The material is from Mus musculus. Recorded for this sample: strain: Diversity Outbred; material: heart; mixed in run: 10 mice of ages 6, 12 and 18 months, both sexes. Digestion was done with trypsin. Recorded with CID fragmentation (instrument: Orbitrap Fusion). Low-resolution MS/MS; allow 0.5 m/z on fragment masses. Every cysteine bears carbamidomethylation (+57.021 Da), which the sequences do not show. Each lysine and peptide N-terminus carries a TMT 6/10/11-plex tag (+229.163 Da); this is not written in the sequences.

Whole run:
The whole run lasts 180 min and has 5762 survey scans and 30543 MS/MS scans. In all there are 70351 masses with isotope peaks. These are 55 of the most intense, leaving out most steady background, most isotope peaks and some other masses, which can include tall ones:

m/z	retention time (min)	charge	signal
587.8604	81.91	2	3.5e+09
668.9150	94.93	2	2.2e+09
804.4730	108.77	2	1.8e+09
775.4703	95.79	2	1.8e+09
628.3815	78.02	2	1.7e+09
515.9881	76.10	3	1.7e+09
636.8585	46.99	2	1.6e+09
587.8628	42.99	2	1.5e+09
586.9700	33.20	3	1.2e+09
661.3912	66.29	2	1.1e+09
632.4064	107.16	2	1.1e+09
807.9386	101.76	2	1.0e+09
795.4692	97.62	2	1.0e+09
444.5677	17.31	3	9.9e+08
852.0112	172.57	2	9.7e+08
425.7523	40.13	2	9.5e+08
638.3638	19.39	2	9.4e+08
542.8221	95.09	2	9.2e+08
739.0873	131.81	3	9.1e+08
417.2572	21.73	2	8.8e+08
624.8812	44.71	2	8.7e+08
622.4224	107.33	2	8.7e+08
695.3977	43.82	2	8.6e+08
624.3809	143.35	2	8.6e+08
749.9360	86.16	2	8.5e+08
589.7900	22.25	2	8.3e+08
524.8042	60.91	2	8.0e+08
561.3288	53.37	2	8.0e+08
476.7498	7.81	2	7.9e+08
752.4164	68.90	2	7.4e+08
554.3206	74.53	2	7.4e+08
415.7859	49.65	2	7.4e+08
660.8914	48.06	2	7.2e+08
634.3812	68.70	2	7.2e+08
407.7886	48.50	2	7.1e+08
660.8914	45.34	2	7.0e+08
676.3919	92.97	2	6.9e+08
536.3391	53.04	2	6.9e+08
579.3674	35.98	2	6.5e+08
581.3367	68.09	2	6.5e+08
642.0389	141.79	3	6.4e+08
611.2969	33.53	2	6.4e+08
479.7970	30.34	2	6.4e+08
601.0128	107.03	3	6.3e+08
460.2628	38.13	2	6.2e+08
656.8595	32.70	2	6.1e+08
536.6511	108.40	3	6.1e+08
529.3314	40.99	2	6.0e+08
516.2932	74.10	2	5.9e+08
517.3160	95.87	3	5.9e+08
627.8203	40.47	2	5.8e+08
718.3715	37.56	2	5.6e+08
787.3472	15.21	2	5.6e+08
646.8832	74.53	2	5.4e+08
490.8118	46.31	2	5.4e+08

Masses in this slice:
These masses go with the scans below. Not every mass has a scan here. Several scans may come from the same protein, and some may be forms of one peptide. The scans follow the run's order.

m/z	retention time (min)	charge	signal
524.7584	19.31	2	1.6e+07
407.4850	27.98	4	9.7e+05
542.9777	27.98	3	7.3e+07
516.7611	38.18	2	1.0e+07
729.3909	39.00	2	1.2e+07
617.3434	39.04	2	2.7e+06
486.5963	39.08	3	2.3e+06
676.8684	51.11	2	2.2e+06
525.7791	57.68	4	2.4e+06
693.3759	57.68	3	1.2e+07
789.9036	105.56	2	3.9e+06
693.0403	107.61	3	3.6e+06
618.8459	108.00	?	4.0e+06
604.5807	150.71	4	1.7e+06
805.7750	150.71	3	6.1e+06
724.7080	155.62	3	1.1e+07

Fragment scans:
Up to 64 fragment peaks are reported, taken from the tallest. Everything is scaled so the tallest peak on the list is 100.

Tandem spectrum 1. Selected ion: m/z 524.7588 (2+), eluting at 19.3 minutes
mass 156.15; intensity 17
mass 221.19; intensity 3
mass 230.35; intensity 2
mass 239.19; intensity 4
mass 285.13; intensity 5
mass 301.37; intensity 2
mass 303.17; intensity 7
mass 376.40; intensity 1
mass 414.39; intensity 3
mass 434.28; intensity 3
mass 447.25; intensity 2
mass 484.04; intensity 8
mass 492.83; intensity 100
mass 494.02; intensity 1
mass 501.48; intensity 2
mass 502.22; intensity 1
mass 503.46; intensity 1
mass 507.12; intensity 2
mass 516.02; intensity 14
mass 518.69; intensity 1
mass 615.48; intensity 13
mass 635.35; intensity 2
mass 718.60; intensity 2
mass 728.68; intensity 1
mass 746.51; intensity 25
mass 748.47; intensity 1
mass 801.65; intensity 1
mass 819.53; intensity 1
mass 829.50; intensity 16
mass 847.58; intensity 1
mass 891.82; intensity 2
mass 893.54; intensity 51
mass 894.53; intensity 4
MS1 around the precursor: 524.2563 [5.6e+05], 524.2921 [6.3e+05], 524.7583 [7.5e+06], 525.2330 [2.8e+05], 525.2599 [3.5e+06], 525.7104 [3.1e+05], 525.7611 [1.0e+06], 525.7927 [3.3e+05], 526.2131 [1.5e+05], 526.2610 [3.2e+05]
Proposed peptide: ALSNMM(+15.99)H (99%)
From: Troponin T, cardiac muscle (Tnnt2, P50752)
Peak labels: y1 (156.15); y2-H2O (285.13); b1 (301.37); y2 (303.17); b2 (414.39); y3 (434.28); b3 (501.48); prec-H2O^2 (516.02); b4 (615.48); y5 (635.35); b5 (746.51); b6 (893.54); b6 13C (894.53)

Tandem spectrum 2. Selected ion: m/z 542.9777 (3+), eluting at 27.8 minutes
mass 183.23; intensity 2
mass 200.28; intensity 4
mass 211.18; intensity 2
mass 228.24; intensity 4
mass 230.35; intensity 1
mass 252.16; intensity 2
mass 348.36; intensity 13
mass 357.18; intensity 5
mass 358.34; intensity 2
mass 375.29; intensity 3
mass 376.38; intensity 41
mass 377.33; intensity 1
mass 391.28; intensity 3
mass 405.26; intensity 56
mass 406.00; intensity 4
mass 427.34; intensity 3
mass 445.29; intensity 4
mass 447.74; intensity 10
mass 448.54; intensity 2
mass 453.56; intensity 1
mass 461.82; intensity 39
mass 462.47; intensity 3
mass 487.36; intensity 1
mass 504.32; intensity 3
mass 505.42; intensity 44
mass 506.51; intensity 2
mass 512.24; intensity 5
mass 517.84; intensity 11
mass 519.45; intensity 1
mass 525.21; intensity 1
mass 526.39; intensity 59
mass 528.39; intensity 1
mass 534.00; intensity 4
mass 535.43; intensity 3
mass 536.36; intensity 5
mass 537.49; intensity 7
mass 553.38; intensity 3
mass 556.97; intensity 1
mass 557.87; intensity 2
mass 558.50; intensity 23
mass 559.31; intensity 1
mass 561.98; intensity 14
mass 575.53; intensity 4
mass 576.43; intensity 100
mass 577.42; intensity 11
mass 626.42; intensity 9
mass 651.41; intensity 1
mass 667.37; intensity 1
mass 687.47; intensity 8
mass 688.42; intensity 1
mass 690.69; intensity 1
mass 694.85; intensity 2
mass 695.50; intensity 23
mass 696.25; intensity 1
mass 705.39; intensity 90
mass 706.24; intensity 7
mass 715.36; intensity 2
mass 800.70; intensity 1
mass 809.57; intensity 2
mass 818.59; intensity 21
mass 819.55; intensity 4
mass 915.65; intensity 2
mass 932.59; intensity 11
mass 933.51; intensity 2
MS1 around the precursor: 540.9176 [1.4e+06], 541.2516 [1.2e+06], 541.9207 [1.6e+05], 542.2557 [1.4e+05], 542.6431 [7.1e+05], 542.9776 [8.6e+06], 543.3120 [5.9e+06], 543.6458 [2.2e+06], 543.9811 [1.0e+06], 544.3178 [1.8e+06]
Proposed peptide: QSIHNLEAEK (99%)
From: Troponin T, cardiac muscle (Tnnt2, P50752)
Peak labels: b4^2 (348.36); y1 (376.38); y1 13C (377.33); b5^2 (405.26); b2-H2O (427.34); b2 (445.29); b6^2 (461.82); y2 (505.42); y2 13C (506.51); b7^2 (526.39); y7^2 (535.43); b3 (558.50); b3 13C (559.31); b8^2 (561.98); y3 (576.43); y3 13C (577.42); b9^2 or y9-H2O^2 (626.42); y4-H2O (687.47); y4-H2O 13C (688.42); b4 (695.50); y4 (705.39); y4 13C (706.24); b5 (809.57); y5 (818.59); y5 13C (819.55); y6 (932.59); y6 13C (933.51)

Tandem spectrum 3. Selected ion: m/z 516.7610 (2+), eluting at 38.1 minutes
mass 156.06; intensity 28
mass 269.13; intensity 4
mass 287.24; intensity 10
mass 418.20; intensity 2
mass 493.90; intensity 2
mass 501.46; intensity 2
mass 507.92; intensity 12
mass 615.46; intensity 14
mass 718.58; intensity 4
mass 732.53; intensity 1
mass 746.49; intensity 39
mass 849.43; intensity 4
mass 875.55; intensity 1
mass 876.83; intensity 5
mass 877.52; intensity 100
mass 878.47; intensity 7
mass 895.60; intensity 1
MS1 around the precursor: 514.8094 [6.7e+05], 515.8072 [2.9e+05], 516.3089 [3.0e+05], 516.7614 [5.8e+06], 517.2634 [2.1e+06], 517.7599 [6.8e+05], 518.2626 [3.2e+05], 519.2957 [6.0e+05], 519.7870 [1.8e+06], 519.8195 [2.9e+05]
Compared with scan 1, this peptide measures about 16.00 Da lighter. The peaks in common include scan 1's b3, b4, b5 and y1. Moved by the same mass: scan 1's b6 to 877.52, y2 to 287.24, y3 to 418.20.
Proposed peptide: ALSNMMH (99%)
From: Troponin T, cardiac muscle (Tnnt2, P50752)
Peak labels: y1 (156.06); y2-H2O (269.13); y2 (287.24); y3 (418.20); b3 (501.46); prec-H2O^2 (507.92); b4 (615.46); a5 (718.58); b5 (746.49); a6 (849.43); b6 (877.52); b6 13C (878.47)

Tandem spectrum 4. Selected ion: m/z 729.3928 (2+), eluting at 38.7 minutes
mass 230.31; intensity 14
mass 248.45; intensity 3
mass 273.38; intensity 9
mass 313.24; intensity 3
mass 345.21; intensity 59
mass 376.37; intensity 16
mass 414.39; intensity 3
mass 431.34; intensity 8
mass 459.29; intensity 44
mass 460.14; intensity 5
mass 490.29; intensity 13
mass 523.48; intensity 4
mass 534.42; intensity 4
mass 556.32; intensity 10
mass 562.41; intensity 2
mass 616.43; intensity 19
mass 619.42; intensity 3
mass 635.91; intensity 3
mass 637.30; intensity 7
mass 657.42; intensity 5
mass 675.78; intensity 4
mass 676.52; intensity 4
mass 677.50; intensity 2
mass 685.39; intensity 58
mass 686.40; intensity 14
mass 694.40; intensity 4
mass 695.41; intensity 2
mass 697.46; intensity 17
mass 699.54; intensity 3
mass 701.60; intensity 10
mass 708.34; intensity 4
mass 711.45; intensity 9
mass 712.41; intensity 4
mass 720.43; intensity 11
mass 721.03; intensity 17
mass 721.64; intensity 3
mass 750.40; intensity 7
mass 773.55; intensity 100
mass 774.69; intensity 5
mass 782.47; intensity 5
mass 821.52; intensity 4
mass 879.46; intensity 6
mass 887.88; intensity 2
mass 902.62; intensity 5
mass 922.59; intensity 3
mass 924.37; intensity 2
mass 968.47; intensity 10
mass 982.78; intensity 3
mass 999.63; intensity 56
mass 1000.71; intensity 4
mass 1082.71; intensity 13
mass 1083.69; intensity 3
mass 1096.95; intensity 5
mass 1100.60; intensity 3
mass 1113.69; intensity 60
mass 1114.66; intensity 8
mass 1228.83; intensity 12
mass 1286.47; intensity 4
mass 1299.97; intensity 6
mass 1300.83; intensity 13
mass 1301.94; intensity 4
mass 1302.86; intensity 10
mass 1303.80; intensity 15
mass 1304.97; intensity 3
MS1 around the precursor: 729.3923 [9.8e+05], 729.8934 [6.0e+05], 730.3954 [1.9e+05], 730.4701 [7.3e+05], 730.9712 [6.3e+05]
Proposed peptide: N(+0.98)NPEPWNK (85%) or NN(+0.98)PEPWNK (15%)
From: Cytochrome c oxidase subunit NDUFA4 (Ndufa4, Q62425)
Peak labels for the first candidate: b1 (345.21); y1 (376.37); a2 (431.34); b2 (459.29); b2 13C (460.14); y2 (490.29); b3 (556.32); a4 (657.42); y3 (676.52); y3 13C (677.50); b4 (685.39); b4 13C (686.40); prec-H2O^2 (720.43); y4 (773.55); y4 13C (774.69); b5 (782.47); y5 (902.62); b6 (968.47); y6 (999.63); y6 13C (1000.71); b7 (1082.71); b7 13C (1083.69); y7 (1113.69); y7 13C (1114.66)

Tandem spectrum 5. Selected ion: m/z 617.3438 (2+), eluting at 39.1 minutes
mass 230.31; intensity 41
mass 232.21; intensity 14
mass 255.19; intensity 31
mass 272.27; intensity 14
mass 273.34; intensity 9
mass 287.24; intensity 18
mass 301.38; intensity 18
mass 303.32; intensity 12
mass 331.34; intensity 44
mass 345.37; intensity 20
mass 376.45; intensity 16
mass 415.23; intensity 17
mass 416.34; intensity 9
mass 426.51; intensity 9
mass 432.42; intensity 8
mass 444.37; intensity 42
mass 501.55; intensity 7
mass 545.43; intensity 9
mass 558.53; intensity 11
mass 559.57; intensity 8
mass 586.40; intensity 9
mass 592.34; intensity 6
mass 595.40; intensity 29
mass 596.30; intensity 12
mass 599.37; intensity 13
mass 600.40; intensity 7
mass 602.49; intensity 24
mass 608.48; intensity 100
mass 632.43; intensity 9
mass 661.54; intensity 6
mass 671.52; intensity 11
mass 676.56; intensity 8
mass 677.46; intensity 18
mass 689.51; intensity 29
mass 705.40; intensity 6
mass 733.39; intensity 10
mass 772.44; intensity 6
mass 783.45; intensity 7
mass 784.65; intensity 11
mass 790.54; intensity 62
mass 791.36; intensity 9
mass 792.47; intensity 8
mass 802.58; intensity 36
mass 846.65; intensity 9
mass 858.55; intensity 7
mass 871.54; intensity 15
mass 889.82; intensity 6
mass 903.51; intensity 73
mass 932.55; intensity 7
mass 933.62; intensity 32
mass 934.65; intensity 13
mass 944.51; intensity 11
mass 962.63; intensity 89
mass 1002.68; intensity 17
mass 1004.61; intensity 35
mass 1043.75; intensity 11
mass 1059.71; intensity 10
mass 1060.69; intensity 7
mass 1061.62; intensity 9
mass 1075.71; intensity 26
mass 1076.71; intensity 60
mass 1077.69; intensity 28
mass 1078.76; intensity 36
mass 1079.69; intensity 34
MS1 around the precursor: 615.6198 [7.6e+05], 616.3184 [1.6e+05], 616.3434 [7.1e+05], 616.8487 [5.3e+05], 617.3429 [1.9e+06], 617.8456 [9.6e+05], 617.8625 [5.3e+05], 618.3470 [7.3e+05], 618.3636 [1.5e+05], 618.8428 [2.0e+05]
Proposed peptide: TLGTSLCPR (99%)
From: WD repeat-containing protein 20 (Wdr20, Q9D5R2)
Peak labels: y2 (272.27); a1 (303.32); b1 (331.34); y3-NH3 (415.23); y3 (432.42); b2 (444.37); b3 (501.55); y4 (545.43); b4 (602.49); prec-H2O^2 (608.48); y5 (632.43); a5 (661.54); b5-H2O (671.52); b5 (689.51); y6 (733.39); y7-H2O (772.44); b6-H2O (784.65); y7 (790.54); y7 13C (791.36); b6 (802.58); y8 (903.51); b7-H2O (944.51); b7 (962.63); b8 (1059.71); b8 13C (1060.69)

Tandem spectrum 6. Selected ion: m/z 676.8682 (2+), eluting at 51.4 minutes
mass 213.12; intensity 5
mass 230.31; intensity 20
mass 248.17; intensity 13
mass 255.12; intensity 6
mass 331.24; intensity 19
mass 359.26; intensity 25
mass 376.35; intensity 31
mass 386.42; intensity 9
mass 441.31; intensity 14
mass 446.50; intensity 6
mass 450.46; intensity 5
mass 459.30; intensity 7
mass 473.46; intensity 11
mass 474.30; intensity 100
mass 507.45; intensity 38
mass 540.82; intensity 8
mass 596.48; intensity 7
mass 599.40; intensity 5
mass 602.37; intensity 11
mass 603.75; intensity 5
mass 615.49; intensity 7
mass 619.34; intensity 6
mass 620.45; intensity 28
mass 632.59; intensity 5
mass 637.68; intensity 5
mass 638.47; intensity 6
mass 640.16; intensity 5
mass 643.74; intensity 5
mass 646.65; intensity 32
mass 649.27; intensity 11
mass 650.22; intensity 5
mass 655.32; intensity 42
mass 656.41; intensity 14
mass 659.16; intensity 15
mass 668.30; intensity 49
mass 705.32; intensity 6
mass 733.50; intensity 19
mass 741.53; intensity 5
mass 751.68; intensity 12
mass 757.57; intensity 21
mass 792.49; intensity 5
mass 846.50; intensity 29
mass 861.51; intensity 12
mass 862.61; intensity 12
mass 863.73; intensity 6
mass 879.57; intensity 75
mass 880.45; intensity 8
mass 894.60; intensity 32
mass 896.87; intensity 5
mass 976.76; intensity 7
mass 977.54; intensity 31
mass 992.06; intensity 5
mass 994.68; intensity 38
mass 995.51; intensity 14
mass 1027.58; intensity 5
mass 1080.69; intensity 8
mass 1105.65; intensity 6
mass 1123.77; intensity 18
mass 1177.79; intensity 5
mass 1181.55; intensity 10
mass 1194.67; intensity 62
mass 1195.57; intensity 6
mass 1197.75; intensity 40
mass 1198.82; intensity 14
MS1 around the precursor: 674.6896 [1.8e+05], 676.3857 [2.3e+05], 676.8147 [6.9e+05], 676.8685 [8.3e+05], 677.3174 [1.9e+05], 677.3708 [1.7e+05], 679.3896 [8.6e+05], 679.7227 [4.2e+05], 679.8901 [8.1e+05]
Proposed peptide: EDQMLMK (99%)
From: Immunity-related GTPase family M protein 3 (Igtp, Q9DCE9)
Peak labels: a1 (331.24); b1 (359.26); y1 (376.35); b2 (474.30); y2 (507.45); b3 (602.37); y3 (620.45); prec-H2O^2 (668.30); a4 (705.32); b4 (733.50); y4 (751.68); b5 (846.50); y5 (879.57); y5 13C (880.45); b6 (977.54); y6 (994.68); y6 13C (995.51)

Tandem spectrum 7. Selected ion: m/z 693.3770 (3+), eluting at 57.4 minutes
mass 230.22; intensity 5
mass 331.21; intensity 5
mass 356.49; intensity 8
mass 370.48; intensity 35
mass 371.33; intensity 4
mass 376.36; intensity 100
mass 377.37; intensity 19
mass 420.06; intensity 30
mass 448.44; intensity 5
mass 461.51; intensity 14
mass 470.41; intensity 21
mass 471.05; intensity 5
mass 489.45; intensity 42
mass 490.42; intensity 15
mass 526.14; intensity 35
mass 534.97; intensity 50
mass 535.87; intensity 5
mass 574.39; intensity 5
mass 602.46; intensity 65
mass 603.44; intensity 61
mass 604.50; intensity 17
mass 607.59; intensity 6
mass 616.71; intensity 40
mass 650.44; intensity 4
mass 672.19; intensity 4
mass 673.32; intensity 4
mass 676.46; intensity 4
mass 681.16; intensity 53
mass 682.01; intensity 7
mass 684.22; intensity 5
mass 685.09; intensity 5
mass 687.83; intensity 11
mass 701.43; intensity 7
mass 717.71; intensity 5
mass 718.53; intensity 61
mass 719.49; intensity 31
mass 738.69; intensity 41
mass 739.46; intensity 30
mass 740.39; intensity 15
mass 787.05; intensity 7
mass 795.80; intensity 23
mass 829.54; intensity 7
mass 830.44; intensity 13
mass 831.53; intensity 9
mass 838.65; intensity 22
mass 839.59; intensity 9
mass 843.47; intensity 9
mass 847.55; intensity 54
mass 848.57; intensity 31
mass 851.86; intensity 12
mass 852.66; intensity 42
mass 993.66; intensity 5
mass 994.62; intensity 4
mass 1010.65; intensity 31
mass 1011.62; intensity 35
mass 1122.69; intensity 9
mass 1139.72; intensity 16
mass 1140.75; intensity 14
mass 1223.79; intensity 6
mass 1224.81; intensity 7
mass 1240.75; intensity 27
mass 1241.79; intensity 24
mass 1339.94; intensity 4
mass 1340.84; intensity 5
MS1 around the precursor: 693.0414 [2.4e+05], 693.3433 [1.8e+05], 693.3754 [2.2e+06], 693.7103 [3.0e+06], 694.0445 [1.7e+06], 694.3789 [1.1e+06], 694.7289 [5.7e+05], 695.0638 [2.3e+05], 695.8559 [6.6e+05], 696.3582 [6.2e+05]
Proposed peptide: TTGLHVTEYEDNLK (99%)
From: Electron transfer flavoprotein-ubiquinone oxidoreductase, mitochondrial (Etfdh, Q921G7)
Peak labels: b1 (331.21); b5^2 (370.48); y1 (376.36); y1 13C (377.37); b6^2 (420.06); b7-H2O^2 or a3 (461.51); b7^2 (470.41); y2 (489.45); y2 13C (490.42); b8^2 (534.97); b4 (602.46); y3 (603.44); y3 13C (604.50); b9-H2O^2 (607.59); b9^2 (616.71); b10^2 (681.16); prec-H2O^3 (687.83); y4-NH3 (701.43); y4 (718.53); y4 13C (719.49); b11^2 (738.69); y11^2 or b12^2 (795.80); y5-H2O (829.54); y5-NH3 (830.44); y5-NH3 13C (831.53); b6 (838.65); b6 13C (839.59); y5 (847.55); y5 13C (848.57); b13^2 (851.86); y6-NH3 (993.66); y6 (1010.65); y7-NH3 (1122.69); y7 (1139.72); y7 13C (1140.75); y8 (1240.75); y8 13C (1241.79)

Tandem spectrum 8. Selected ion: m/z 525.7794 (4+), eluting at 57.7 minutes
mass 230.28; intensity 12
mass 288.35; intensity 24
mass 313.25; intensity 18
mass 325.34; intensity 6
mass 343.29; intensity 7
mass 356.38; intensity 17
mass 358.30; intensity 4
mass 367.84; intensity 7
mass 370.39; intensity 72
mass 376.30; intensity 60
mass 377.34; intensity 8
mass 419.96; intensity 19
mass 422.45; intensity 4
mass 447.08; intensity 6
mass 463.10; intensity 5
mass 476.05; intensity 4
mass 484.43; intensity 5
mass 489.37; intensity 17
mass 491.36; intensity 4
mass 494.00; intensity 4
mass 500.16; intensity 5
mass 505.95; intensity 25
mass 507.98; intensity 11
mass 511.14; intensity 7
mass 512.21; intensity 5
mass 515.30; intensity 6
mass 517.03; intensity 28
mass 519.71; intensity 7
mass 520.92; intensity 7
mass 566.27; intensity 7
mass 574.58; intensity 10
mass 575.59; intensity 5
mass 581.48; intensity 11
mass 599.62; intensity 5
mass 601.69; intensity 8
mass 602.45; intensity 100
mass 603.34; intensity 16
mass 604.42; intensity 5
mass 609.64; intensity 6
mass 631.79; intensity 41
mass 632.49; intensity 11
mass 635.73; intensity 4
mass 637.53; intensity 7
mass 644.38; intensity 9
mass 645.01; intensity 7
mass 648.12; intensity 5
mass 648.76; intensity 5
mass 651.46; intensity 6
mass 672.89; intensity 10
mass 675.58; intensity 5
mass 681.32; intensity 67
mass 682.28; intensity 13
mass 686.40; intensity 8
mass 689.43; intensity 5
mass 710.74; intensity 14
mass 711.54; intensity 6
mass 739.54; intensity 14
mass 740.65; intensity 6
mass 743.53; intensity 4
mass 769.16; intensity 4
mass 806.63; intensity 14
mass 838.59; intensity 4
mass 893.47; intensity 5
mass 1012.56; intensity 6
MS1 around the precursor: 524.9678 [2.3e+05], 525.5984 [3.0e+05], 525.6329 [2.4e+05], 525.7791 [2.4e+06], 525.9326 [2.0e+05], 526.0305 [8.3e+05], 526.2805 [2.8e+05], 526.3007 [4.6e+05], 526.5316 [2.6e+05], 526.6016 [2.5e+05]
Proposed peptide: unassigned

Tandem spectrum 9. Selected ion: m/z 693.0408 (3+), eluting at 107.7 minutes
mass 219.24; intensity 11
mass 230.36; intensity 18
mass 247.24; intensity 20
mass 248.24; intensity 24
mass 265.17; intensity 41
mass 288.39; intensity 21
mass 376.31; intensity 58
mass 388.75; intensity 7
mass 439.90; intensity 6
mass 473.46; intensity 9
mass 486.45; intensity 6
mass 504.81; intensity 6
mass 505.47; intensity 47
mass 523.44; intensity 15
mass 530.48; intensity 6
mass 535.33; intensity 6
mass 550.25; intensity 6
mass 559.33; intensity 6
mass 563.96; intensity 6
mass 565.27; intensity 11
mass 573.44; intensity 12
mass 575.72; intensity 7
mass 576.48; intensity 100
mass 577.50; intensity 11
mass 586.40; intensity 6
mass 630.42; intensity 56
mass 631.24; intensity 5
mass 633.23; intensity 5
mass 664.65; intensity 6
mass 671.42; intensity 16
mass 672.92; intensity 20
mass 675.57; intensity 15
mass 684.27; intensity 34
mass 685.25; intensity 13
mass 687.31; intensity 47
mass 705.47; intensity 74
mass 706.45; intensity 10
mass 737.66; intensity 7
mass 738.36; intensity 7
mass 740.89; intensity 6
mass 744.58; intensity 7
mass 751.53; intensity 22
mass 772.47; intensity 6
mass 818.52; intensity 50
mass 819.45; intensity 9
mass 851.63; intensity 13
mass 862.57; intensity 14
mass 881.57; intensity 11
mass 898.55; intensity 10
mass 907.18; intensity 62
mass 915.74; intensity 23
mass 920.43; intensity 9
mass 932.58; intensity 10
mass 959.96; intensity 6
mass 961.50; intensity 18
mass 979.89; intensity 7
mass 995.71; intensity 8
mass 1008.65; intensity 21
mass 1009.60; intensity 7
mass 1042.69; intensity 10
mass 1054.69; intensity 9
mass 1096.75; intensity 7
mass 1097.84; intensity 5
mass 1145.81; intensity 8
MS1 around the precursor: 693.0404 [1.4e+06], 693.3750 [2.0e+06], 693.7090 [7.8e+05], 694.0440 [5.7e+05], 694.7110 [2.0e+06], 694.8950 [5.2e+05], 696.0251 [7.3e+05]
Compared with scan 2, the neutral mass is about 450.19 Da heavier. Shared peaks include scan 2's y1, y2, y3, y4, y5, y6 and y7^2. Shifted by that mass, divided by the ion's charge: that scan's b3 to 1008.65 (b6 here), b4 to 1145.81 (b7 here), b4^2 to 573.44 (b7^2 here), b5^2 to 630.42 (b8^2 here), b7^2 to 751.53 (b10^2 here).
Proposed peptide: ELWQSIHNLEAEK with a sodium ion in place of a proton (+21.982 Da); the site is not settled (90%)
From: Troponin T, cardiac muscle (Tnnt2, P50752)
Peak labels: y1 (376.31); b6^2 (504.81); y2 (505.47); y7^2 (535.33); y3-NH3 (559.33); b7^2 (573.44); y3 (576.48); y3 13C (577.50); b8^2 (630.42); y4 (705.47); y4 13C (706.45); b10^2 (751.53); y5 (818.52); y5 13C (819.45); b12^2 (851.63); y6 (932.58); b6 (1008.65); b6 13C (1009.60); b7 (1145.81)

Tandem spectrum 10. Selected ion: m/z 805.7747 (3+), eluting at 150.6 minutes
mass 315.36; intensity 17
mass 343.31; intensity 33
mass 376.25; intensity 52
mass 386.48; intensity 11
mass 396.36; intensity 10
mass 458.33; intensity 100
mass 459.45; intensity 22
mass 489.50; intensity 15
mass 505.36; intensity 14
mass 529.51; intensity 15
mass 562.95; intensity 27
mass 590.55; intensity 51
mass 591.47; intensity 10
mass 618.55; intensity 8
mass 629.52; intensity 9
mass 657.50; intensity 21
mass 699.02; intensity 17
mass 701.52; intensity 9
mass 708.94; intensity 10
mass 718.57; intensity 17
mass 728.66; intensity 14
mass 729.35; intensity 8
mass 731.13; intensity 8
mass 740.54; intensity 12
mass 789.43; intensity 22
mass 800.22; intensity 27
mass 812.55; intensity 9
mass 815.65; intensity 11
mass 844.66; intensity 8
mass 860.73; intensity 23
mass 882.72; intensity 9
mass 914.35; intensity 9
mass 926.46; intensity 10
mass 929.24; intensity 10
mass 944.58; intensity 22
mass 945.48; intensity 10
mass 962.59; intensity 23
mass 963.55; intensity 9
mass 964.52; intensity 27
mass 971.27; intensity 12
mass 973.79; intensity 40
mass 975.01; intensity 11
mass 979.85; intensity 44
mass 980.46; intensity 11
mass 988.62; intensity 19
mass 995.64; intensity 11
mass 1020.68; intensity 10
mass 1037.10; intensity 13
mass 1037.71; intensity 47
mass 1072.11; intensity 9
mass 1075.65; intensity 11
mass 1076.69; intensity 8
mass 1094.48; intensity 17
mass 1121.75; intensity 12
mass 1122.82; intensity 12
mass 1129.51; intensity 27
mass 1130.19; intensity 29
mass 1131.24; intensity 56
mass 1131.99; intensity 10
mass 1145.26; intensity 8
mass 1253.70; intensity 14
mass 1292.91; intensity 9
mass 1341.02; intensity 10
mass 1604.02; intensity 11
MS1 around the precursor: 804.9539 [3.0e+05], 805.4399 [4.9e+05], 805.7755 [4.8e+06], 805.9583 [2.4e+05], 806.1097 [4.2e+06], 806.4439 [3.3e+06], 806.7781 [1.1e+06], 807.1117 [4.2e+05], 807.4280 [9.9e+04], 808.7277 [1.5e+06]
Proposed peptide: LDAQASFLSEELAAQTIK + a sodium ion in place of a proton (+21.982 Da) (site open) (90%)
From: Inter-alpha-trypsin inhibitor heavy chain H1 (Itih1, Q61702)
Peak labels: a1 (315.36); b1 (343.31); y1 (376.25); b2 (458.33); b2 13C (459.45); y2 (489.50); b3 (529.51); y8^2 (562.95); y3 (590.55); y3 13C (591.47); y9-H2O^2 (618.55); a4 (629.52); b4 (657.50); y4-NH3 (701.52); y4 (718.57); b5 (728.66); y5 (789.43); prec-H2O^3 (800.22); b6 (815.65); y13^2 (844.66); y6 (860.73); b7 (962.59); b7 13C (963.55); y7 (973.79); y16^2 (979.85); b17^2 (1020.68); y17^2 (1037.10); b8 (1075.65); b8 13C (1076.69); y9 (1253.70); y10 (1341.02)

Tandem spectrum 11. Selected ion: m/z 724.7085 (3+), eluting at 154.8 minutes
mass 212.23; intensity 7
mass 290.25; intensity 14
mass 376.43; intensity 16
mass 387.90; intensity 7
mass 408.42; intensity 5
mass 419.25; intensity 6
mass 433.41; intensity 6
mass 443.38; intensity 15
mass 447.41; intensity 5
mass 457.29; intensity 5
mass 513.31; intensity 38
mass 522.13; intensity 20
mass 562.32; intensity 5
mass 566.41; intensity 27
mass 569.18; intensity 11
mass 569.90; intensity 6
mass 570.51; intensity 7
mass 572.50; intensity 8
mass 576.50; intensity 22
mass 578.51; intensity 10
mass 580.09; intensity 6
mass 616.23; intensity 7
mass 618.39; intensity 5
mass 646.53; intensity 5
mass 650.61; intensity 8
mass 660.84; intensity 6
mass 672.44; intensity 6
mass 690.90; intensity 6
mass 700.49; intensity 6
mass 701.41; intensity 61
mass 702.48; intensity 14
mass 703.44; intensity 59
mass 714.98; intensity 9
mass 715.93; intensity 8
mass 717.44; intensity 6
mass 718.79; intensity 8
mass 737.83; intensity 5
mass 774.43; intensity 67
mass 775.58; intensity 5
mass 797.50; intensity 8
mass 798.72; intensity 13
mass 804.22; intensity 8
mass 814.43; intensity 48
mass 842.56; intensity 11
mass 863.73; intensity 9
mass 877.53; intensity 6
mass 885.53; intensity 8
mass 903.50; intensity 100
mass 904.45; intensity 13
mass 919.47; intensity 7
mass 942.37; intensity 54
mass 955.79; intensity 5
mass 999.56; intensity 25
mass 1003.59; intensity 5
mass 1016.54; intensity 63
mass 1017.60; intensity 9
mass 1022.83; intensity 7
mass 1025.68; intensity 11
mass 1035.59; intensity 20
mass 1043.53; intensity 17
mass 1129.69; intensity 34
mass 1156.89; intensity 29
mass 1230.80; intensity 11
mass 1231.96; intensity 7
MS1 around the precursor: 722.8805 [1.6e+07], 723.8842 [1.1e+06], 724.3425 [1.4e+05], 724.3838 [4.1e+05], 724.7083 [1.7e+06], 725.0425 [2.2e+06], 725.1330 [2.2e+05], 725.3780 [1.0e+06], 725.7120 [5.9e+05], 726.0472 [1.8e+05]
Proposed peptide: DLNELQTLIEAHFEN(+0.98)R (98%)
From: Troponin T, cardiac muscle (Tnnt2, P50752)
Peak labels: y2 (290.25); y6^2 (387.90); y3 (419.25); y4 (566.41); b8-H2O^2 (569.90); b3 (572.50); y10^2 (616.23); b4 (701.41); b4 13C (702.48); y5 (703.44); y6 (774.43); y6 13C (775.58); b5-NH3 (797.50); b12^2 (804.22); b5 (814.43); b13^2 (877.53); y7-H2O (885.53); y7 (903.50); y7 13C (904.45); b14^2 (942.37); b15^2 or y8-NH3 (999.56); y8 (1016.54); y8 13C (1017.60); b7-H2O (1025.68); b7 (1043.53); y9 (1129.69); b8 (1156.89); y10 (1230.80); y10 13C (1231.96)

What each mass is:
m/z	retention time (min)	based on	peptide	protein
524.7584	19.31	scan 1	ALSNMM(+15.99)H	Tnnt2
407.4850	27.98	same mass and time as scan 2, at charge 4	QSIHNLEAEK	Tnnt2
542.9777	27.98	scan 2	QSIHNLEAEK	Tnnt2
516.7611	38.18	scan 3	ALSNMMH	Tnnt2
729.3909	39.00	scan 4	N(+0.98)NPEPWNK (site uncertain)	Ndufa4
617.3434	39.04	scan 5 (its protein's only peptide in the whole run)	TLGTSLCPR	Wdr20 (rests on one peptide)
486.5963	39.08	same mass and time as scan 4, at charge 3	N(+0.98)NPEPWNK (site uncertain)	Ndufa4
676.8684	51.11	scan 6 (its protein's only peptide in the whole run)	EDQMLMK	Igtp (rests on one peptide)
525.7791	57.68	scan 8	unknown	-
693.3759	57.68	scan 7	TTGLHVTEYEDNLK	Etfdh
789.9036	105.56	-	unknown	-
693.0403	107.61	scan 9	ELWQSIHNLEAEK, carrying a sodium ion in place of a proton (+21.982 Da) at an undetermined site	Tnnt2
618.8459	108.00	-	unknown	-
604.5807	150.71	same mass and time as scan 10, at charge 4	LDAQASFLSEELAAQTIK and a sodium ion in place of a proton (+21.982 Da), position not fixed by the fragments	Itih1
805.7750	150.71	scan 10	LDAQASFLSEELAAQTIK, carrying a sodium ion in place of a proton (+21.982 Da) at an undetermined site	Itih1
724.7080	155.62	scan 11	DLNELQTLIEAHFEN(+0.98)R	Tnnt2

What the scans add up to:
- Scans 1, 2, 3, 9 and 11: 4 peptides of Troponin T, cardiac muscle (Tnnt2, P50752). These scans cover residues 111-126, 190-196 and 248-260 of its 301 residues.